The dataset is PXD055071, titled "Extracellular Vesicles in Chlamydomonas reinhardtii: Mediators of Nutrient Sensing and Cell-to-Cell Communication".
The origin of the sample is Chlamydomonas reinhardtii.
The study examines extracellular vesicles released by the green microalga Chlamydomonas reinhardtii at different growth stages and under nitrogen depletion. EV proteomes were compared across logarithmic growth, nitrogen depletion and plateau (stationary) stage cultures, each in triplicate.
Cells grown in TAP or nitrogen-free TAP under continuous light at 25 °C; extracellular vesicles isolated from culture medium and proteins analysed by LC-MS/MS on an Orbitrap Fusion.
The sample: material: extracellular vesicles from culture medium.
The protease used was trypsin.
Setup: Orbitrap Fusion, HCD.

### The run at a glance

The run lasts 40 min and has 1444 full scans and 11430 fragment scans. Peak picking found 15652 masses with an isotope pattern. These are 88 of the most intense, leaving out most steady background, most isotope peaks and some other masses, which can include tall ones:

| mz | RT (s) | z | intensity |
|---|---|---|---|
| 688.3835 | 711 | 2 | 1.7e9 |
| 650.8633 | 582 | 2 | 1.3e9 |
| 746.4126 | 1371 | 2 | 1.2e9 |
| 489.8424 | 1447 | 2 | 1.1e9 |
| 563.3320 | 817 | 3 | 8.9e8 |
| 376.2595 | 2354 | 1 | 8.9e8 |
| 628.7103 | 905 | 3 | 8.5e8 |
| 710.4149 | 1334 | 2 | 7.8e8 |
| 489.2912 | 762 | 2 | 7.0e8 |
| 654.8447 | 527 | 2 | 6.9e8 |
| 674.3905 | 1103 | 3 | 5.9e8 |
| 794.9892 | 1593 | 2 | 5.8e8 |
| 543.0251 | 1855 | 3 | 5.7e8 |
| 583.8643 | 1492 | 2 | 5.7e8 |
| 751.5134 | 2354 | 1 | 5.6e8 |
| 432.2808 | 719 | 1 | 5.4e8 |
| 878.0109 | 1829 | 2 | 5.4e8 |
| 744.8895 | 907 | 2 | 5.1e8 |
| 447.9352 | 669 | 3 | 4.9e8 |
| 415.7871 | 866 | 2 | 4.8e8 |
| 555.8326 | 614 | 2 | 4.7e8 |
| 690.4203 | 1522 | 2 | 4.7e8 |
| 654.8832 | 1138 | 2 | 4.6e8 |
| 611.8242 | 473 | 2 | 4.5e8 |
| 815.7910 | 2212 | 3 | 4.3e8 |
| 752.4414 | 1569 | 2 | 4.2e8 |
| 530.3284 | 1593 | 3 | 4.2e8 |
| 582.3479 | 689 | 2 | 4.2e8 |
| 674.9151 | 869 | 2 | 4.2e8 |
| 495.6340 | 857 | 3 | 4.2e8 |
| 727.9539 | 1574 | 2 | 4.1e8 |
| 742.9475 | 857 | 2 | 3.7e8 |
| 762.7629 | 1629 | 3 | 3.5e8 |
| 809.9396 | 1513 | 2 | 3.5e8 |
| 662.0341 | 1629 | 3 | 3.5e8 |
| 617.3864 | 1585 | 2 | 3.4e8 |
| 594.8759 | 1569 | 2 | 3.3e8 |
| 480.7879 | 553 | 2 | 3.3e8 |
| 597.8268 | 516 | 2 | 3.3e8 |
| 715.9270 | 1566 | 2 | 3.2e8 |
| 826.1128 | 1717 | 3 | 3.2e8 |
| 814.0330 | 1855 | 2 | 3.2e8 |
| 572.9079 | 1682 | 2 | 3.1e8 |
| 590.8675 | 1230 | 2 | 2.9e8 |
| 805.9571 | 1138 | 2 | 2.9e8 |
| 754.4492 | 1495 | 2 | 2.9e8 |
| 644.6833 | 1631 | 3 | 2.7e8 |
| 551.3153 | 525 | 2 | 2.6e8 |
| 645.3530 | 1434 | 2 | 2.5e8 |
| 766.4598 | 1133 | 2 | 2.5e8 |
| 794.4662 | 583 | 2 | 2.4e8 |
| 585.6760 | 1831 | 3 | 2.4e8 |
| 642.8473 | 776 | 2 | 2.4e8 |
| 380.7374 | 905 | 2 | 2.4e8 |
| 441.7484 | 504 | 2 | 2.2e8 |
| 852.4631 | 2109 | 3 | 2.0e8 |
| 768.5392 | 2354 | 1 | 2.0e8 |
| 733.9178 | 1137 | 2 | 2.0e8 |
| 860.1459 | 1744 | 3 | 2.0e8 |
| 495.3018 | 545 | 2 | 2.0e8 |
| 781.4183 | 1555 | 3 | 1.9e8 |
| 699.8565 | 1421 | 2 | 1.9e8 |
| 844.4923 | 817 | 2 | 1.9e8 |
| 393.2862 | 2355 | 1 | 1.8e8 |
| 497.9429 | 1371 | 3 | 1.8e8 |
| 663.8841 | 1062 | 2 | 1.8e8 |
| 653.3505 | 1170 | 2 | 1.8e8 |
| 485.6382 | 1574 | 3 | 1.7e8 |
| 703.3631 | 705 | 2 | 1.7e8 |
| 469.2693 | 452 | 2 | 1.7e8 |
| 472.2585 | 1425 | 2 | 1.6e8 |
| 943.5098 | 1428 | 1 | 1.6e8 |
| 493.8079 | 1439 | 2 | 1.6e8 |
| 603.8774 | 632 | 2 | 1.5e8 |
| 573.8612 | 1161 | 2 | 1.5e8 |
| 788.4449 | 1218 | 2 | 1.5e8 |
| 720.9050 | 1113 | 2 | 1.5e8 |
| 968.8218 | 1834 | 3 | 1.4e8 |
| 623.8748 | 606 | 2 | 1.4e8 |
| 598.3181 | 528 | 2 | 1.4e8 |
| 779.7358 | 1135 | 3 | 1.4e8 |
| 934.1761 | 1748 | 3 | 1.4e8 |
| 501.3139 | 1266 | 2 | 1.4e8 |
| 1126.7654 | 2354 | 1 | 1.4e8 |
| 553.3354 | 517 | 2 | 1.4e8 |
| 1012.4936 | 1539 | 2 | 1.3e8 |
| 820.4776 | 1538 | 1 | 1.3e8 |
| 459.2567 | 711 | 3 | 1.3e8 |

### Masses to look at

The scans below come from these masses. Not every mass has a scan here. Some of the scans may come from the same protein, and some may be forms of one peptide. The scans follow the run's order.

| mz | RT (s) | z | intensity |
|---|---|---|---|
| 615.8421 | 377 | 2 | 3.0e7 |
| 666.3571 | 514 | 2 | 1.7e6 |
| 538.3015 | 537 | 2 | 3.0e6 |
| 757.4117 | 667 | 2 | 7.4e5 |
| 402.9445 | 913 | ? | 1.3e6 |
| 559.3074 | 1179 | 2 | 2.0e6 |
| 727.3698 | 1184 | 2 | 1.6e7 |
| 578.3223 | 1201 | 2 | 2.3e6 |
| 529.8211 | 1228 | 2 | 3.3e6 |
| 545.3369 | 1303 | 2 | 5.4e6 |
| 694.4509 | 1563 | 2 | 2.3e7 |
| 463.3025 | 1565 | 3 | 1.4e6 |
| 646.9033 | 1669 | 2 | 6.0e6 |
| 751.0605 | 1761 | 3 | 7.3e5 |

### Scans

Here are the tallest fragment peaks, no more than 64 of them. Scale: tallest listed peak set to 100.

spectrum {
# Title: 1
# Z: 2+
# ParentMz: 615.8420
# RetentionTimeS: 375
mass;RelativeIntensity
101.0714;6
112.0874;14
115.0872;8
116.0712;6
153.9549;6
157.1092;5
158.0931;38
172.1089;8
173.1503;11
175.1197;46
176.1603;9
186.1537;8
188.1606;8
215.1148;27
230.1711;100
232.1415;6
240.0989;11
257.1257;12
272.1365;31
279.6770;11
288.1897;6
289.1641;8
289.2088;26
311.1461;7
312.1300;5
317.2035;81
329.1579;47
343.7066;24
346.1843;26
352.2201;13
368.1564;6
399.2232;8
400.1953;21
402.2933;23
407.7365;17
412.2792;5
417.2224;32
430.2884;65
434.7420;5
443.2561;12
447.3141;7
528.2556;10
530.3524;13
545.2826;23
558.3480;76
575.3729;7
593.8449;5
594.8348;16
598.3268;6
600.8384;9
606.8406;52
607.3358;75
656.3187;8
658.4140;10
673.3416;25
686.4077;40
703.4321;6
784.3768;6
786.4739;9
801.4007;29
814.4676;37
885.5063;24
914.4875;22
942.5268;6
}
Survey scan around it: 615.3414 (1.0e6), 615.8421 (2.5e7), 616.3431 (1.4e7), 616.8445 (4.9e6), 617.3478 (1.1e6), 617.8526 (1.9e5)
Candidates:
1. (tmt)-SLQQQAGGGR (prob. 99%)
From: ABC transporter domain-containing protein (CHLRE_14g613950v5, A0A2K3CXF5)
Labelled peaks: 175.12 y1, 232.14 y2, 289.16 y3, 346.18 y4, 417.22 y5, 545.28 y6, 673.34 y7, 801.40 y8, 914.49 y9, 317.20 b1, 430.29 b2, 558.35 b3, 686.41 b4, 814.47 b5, 885.51 b6, 942.53 b7, 157.11 y1-H2O, 158.09 y1-NH3, 215.11 y2-NH3, 272.14 y3-NH3, 329.16 y4-NH3, 400.20 y5-NH3, 528.26 y6-NH3, 656.32 y7-NH3, 784.38 y8-NH3, 412.28 b2-H2O, 289.21 a1, 402.29 a2, 530.35 a3, 658.41 a4, 786.47 a5, 606.84 p-H2O^2, 607.34 p-NH3^2, 257.13 internal-QQ, 101.07 Q immonium, 112.09 R-NH3 immonium, 230.17 whole tag

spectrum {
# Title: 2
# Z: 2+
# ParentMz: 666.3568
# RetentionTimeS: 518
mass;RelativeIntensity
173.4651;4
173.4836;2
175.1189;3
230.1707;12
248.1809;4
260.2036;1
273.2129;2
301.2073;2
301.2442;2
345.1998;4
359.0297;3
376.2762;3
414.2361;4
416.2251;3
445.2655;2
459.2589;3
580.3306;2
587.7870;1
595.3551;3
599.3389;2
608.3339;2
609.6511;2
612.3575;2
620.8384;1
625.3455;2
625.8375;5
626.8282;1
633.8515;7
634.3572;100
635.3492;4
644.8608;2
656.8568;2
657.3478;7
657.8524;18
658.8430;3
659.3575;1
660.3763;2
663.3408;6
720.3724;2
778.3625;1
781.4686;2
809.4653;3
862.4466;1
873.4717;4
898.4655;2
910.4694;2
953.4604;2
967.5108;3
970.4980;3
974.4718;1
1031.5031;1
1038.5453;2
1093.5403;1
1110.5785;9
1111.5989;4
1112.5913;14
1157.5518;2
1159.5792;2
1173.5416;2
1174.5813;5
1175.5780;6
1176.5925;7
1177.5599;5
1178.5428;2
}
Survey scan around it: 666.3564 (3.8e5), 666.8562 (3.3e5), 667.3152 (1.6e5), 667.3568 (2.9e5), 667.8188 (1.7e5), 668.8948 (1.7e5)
Candidates:
1. (tmt)-AGSYSGGM(ox)K(tmt) (prob. 90%)
From: ABC transporter domain-containing protein (CHLRE_14g613950v5, A0A2K3CXF5)
Labelled peaks: 376.28 y1, 580.33 y3, 974.47 y7, 1031.50 y8, 301.21 b1, 445.27 b3, 608.33 b4, 967.51 y8-CH4SO, 273.21 a1, 634.36 p-CH4SO^2, 657.35 p-H2O^2, 657.85 p-NH3^2, 230.17 whole tag

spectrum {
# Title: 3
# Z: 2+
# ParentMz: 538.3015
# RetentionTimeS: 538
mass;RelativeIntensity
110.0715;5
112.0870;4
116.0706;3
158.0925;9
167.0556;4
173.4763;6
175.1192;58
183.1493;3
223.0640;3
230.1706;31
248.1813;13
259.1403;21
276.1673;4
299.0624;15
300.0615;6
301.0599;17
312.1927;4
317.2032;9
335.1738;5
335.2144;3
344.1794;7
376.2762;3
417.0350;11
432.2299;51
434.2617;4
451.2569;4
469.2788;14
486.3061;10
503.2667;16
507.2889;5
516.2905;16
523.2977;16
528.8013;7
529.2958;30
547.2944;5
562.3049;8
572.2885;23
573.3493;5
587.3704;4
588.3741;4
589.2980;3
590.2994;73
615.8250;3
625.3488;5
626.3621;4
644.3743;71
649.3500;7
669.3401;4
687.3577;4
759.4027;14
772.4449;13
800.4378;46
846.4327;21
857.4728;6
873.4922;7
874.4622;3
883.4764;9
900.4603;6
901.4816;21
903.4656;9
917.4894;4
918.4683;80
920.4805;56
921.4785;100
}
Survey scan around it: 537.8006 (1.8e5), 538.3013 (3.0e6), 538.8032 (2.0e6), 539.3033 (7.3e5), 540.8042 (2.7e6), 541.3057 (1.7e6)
Candidates:
1. (tmt)-SDASPLTR (prob. 99%)
From: 3'(2'),5'-bisphosphate nucleotidase 1 (CHLRE_08g376100v5, A0A2K3DHQ7)
Labelled peaks: 175.12 y1, 276.17 y2, 486.31 y4, 644.37 y6, 759.40 y7, 317.20 b1, 432.23 b2, 503.27 b3, 590.30 b4, 687.36 b5, 800.44 b6, 901.48 b7, 158.09 y1-NH3, 259.14 y2-NH3, 469.28 y4-NH3, 626.36 y6-H2O, 572.29 b4-H2O, 669.34 b5-H2O, 883.48 b7-H2O, 562.30 a4, 772.44 a6, 873.49 a7, 529.30 p-H2O^2, 312.19 internal-PLT, 112.09 R-NH3 immonium, 230.17 whole tag

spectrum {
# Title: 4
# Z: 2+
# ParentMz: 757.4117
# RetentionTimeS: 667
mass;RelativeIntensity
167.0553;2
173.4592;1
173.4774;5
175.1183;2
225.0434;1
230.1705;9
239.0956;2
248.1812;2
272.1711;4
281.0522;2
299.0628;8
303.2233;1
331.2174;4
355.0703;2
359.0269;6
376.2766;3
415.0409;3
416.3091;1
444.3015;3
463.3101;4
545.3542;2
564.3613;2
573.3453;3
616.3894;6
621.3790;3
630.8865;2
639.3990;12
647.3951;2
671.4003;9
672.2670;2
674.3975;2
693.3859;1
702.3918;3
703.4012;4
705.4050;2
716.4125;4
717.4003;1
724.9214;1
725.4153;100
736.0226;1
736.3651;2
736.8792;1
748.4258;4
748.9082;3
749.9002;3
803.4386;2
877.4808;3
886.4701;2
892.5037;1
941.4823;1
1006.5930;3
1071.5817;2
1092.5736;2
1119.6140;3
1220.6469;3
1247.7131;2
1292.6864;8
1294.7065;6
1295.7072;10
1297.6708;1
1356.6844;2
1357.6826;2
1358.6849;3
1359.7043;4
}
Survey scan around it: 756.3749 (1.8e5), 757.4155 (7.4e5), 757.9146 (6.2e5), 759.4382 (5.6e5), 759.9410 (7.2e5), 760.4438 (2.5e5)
Candidates:
1. (tmt)-TIEETM(ox)TSK(tmt) (prob. 90%)
From: Phospholipid-transporting ATPase (CHLRE_12g536000v5, A0A2K3D560)
Labelled peaks: 376.28 y1, 463.31 y2, 564.36 y3, 941.48 y6, 331.22 b1, 444.30 b2, 573.35 b3, 702.39 b4, 803.44 b5, 647.40 y4-CH4SO, 693.39 y4-H2O, 877.48 y6-CH4SO, 1119.61 y8-CH4SO, 886.47 b6-CH4SO, 303.22 a1, 416.31 a2, 545.35 a3, 674.40 a4, 725.42 p-CH4SO^2, 748.91 p-NH3^2, 230.17 whole tag

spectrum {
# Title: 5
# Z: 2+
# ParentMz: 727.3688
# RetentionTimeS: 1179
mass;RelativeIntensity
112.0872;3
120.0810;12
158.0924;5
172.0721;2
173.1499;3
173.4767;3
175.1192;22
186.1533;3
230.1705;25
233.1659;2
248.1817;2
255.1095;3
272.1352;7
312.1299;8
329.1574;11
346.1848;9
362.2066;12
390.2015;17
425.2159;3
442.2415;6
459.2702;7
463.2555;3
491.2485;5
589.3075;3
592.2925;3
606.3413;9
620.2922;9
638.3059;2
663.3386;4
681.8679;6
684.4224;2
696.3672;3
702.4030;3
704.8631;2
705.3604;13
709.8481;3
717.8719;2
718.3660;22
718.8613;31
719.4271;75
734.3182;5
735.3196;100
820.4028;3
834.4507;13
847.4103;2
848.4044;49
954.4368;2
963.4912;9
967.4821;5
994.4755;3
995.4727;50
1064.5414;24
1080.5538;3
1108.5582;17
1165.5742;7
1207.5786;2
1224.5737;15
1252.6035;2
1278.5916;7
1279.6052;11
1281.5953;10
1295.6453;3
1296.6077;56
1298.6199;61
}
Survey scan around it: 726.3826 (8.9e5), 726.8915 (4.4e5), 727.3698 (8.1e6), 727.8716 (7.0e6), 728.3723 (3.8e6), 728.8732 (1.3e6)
Candidates:
1. (tmt)-C(cam)TEDIFIGNR (prob. 99%)
From: ABC transporter domain-containing protein (CHLRE_14g613950v5, A0A2K3CXF5)
Labelled peaks: 175.12 y1, 346.18 y3, 459.27 y4, 606.34 y5, 719.43 y6, 834.45 y7, 963.49 y8, 1064.54 y9, 390.20 b1, 491.25 b2, 620.29 b3, 735.32 b4, 848.40 b5, 995.47 b6, 1108.56 b7, 1165.57 b8, 158.09 y1-NH3, 272.14 y2-NH3, 329.16 y3-NH3, 442.24 y4-NH3, 589.31 y5-NH3, 702.40 y6-NH3, 362.21 a1, 463.26 a2, 592.29 a3, 967.48 a6, 718.37 p-H2O^2, 718.86 p-NH3^2, 172.07 internal-GN, 112.09 R-NH3 immonium, 120.08 F immonium, 230.17 whole tag

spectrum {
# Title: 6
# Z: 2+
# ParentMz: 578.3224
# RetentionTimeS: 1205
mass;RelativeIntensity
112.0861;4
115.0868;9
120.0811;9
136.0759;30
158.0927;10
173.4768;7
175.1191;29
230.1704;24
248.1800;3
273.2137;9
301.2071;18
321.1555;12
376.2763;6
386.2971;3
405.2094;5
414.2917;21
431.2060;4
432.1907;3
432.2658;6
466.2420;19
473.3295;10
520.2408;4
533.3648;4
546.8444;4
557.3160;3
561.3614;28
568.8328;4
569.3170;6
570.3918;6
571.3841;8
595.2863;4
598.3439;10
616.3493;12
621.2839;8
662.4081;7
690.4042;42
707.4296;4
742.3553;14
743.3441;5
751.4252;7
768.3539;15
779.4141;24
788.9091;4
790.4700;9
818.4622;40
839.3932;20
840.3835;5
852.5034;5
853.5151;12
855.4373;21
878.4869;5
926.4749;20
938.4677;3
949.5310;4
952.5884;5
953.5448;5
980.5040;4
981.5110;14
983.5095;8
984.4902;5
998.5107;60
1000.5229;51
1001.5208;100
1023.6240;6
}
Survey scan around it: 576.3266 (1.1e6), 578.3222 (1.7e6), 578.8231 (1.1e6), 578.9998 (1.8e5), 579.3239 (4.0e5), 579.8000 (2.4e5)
Candidates:
1. (tmt)-ALFEQYR (prob. 99%)
From: Phospholipid-transporting ATPase (CHLRE_12g536000v5, A0A2K3D560)
Labelled peaks: 175.12 y1, 466.24 y3, 595.29 y4, 742.36 y5, 855.44 y6, 301.21 b1, 414.29 b2, 561.36 b3, 690.40 b4, 818.46 b5, 158.09 y1-NH3, 321.16 y2-NH3, 273.21 a1, 386.30 a2, 533.36 a3, 662.41 a4, 790.47 a5, 569.32 p-H2O^2, 112.09 R-NH3 immonium, 120.08 F immonium, 136.08 Y immonium, 230.17 whole tag

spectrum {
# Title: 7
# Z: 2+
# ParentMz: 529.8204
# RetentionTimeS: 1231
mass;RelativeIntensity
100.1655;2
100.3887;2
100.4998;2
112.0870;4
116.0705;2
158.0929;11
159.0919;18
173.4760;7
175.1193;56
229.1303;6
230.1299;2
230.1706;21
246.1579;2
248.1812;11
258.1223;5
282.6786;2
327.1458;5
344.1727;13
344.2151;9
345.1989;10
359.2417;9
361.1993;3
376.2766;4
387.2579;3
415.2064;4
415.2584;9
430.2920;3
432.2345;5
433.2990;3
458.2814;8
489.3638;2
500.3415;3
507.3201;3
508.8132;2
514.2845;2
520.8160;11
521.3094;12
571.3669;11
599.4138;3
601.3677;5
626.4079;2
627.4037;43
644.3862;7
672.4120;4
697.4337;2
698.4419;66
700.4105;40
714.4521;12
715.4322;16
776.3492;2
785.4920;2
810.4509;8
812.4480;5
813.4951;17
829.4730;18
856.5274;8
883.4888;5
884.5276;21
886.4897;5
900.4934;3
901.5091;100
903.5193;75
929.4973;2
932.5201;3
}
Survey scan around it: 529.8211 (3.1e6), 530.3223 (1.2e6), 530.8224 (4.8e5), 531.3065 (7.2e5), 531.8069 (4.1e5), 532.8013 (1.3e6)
Candidates:
1. (tmt)-NALVAWR (prob. 50%)
2. other (prob. 50%)
From: ABC transporter domain-containing protein (CHLRE_14g613950v5, A0A2K3CXF5), if the peptide is right
Labelled peaks: 175.12 y1, 361.20 y2, 432.23 y3, 644.39 y5, 715.43 y6, 344.22 b1, 415.26 b2, 627.40 b4, 698.44 b5, 884.53 b6, 158.09 y1-NH3, 344.17 y2-NH3, 415.21 y3-NH3, 514.28 y4-NH3, 387.26 a2, 500.34 a3, 599.41 a4, 856.53 a6, 520.82 p-H2O^2, 521.31 p-NH3^2, 230.13 internal-AW-CO, 258.12 internal-AW, 112.09 R-NH3 immonium, 159.09 W immonium, 230.17 whole tag

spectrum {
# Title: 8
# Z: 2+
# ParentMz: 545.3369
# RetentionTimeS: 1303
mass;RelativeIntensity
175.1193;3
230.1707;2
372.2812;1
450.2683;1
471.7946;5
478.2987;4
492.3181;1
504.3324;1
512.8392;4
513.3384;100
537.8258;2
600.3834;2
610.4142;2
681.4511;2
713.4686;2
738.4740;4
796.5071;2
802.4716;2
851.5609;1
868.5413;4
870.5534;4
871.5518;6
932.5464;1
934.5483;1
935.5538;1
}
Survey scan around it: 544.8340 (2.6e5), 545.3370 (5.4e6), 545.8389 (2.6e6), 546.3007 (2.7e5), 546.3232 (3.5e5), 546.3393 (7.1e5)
Candidates:
1. (tmt)-M(ox)LALAGIR (prob. 90%)
From: Phospholipid-transporting ATPase (CHLRE_12g536000v5, A0A2K3D560)
Labelled peaks: 175.12 y1, 600.38 y6, 713.47 y7, 802.47 b6, 610.41 b4-CH4SO, 681.45 b5-CH4SO, 738.47 b6-CH4SO, 851.56 b7-CH4SO, 513.34 p-CH4SO^2, 230.17 whole tag

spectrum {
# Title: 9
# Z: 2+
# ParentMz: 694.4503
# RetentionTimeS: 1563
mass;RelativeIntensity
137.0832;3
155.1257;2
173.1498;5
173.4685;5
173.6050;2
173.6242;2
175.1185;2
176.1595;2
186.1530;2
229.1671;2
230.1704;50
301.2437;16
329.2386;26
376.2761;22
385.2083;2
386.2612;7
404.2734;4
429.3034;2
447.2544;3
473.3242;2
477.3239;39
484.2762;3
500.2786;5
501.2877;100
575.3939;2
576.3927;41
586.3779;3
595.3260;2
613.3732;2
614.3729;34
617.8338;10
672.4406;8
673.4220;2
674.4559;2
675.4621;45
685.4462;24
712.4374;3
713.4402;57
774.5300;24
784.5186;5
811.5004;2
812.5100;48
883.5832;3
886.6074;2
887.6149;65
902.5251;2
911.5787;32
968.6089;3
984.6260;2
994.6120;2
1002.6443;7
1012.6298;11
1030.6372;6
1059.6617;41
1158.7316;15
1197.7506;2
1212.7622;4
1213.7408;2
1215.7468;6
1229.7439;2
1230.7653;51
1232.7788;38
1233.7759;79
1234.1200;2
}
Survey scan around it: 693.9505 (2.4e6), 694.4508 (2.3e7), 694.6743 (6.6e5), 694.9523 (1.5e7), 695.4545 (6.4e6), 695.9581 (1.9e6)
Candidates:
1. (tmt)-VGDLVVVTK(tmt) (prob. 99%)
From: Phospholipid-transporting ATPase (CHLRE_12g536000v5, A0A2K3D560)
Labelled peaks: 376.28 y1, 477.32 y2, 576.39 y3, 675.46 y4, 774.53 y5, 887.61 y6, 1002.64 y7, 1059.66 y8, 329.24 b1, 386.26 b2, 501.29 b3, 614.37 b4, 713.44 b5, 812.51 b6, 911.58 b7, 1012.63 b8, 984.63 y7-H2O, 994.61 b8-H2O, 301.24 a1, 586.38 a4, 784.52 a6, 883.58 a7, 685.45 p-H2O^2, 385.21 internal-GDLV, 230.17 whole tag

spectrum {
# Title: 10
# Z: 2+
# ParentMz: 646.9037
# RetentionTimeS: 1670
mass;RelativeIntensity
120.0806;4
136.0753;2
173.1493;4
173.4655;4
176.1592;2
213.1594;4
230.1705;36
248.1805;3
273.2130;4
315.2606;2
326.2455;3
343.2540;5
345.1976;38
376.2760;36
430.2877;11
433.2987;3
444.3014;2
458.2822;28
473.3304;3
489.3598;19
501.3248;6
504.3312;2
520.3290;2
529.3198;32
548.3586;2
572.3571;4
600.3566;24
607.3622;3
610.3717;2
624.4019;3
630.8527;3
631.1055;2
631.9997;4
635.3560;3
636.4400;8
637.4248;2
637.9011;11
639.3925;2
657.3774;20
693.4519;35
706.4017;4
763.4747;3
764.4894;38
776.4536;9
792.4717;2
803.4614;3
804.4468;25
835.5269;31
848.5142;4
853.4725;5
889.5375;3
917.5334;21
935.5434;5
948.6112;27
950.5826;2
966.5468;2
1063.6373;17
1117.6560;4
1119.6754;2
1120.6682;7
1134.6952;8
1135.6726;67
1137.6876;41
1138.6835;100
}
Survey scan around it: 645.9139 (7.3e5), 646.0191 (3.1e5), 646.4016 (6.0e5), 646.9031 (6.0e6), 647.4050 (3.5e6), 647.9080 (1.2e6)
Candidates:
1. (tmt)-DLAAGFLK(tmt) (prob. 99%)
From: Phospholipid-transporting ATPase (CHLRE_12g536000v5, A0A2K3D560)
Labelled peaks: 376.28 y1, 489.36 y2, 693.45 y4, 764.49 y5, 835.53 y6, 948.61 y7, 345.20 b1, 458.28 b2, 529.32 b3, 600.36 b4, 657.38 b5, 804.45 b6, 917.53 b7, 430.29 a2, 501.32 a3, 776.45 a6, 889.54 a7, 637.90 p-H2O^2, 120.08 F immonium, 230.17 whole tag

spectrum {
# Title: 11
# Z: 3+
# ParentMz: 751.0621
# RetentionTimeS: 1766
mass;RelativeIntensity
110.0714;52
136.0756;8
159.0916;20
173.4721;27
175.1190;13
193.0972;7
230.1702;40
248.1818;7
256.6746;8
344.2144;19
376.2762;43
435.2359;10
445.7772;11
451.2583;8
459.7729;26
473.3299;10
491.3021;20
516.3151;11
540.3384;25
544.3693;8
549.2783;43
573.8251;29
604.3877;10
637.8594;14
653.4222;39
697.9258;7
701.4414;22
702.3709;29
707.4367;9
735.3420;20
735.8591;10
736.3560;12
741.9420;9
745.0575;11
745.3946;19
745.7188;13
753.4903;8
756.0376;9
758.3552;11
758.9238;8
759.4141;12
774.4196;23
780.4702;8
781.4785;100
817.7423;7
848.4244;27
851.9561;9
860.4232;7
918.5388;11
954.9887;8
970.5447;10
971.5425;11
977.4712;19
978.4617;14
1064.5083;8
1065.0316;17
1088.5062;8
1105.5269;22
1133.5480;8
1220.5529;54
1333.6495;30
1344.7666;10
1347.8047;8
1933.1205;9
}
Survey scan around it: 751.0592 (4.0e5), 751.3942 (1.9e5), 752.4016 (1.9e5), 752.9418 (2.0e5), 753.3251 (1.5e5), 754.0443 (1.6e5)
Candidates:
1. (tmt)-NPVLQHLDQELADNPYR (prob. 99%)
From: Phospholipid-transporting ATPase (CHLRE_12g536000v5, A0A2K3D560)
Labelled peaks: 175.12 y1, 435.24 y3, 549.28 y4, 735.34 y6, 848.42 y7, 977.47 y8, 1105.53 y9, 1220.55 y10, 1333.65 y11, 735.86 y12^2, 344.21 b1, 540.34 b3, 653.42 b4, 781.48 b5, 918.54 b6, 459.77 b6^2, 516.32 b7^2, 573.83 b8^2, 637.86 b9^2, 702.37 b10^2, 758.92 b11^2, 851.96 b13^2, 1088.51 y9-NH3, 451.26 b6-NH3^2, 745.06 p-H2O^3, 745.39 p-NH3^3, 110.07 H immonium, 136.08 Y immonium, 230.17 whole tag, 736.36 y12^2 M+1

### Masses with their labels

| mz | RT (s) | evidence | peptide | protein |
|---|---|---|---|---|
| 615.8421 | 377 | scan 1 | (tmt)-SLQQQAGGGR | ABC transporter domain-containing protein (A0A2K3CXF5) |
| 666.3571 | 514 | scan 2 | (tmt)-AGSYSGGM(ox)K(tmt) | ABC transporter domain-containing protein (A0A2K3CXF5) |
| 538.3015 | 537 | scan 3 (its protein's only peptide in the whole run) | (tmt)-SDASPLTR | 3'(2'),5'-bisphosphate nucleotidase 1 (A0A2K3DHQ7) (rests on one peptide) |
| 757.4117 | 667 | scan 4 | (tmt)-TIEETM(ox)TSK(tmt) | Phospholipid-transporting ATPase (A0A2K3D560) |
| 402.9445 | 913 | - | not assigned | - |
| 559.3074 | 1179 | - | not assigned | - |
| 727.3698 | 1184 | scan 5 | (tmt)-C(cam)TEDIFIGNR | ABC transporter domain-containing protein (A0A2K3CXF5) |
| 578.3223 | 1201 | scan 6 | (tmt)-ALFEQYR | Phospholipid-transporting ATPase (A0A2K3D560) |
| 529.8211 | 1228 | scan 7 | (tmt)-NALVAWR (uncertain) | ABC transporter domain-containing protein (A0A2K3CXF5), if the peptide is right |
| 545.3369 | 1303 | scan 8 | (tmt)-M(ox)LALAGIR | Phospholipid-transporting ATPase (A0A2K3D560) |
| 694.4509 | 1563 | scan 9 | (tmt)-VGDLVVVTK(tmt) | Phospholipid-transporting ATPase (A0A2K3D560) |
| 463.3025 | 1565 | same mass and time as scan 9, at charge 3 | (tmt)-VGDLVVVTK(tmt) | Phospholipid-transporting ATPase (A0A2K3D560) |
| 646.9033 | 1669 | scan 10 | (tmt)-DLAAGFLK(tmt) | Phospholipid-transporting ATPase (A0A2K3D560) |
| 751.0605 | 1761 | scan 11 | (tmt)-NPVLQHLDQELADNPYR | Phospholipid-transporting ATPase (A0A2K3D560) |

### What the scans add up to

- Scans 1, 2 and 5: 3 peptides of ABC transporter domain-containing protein (CHLRE_14g613950v5, A0A2K3CXF5). These scans cover residues 89-98, 515-524 and 648-656 of its 1022 residues. Scan 7 may belong here too.
- Scans 4, 6, 8, 9, 10 and 11: 6 peptides of Phospholipid-transporting ATPase (CHLRE_12g536000v5, A0A2K3D560). These scans cover residues 57-63, 143-151, 696-703, 768-776, 798-805 and 1195-1211 of its 1417 residues.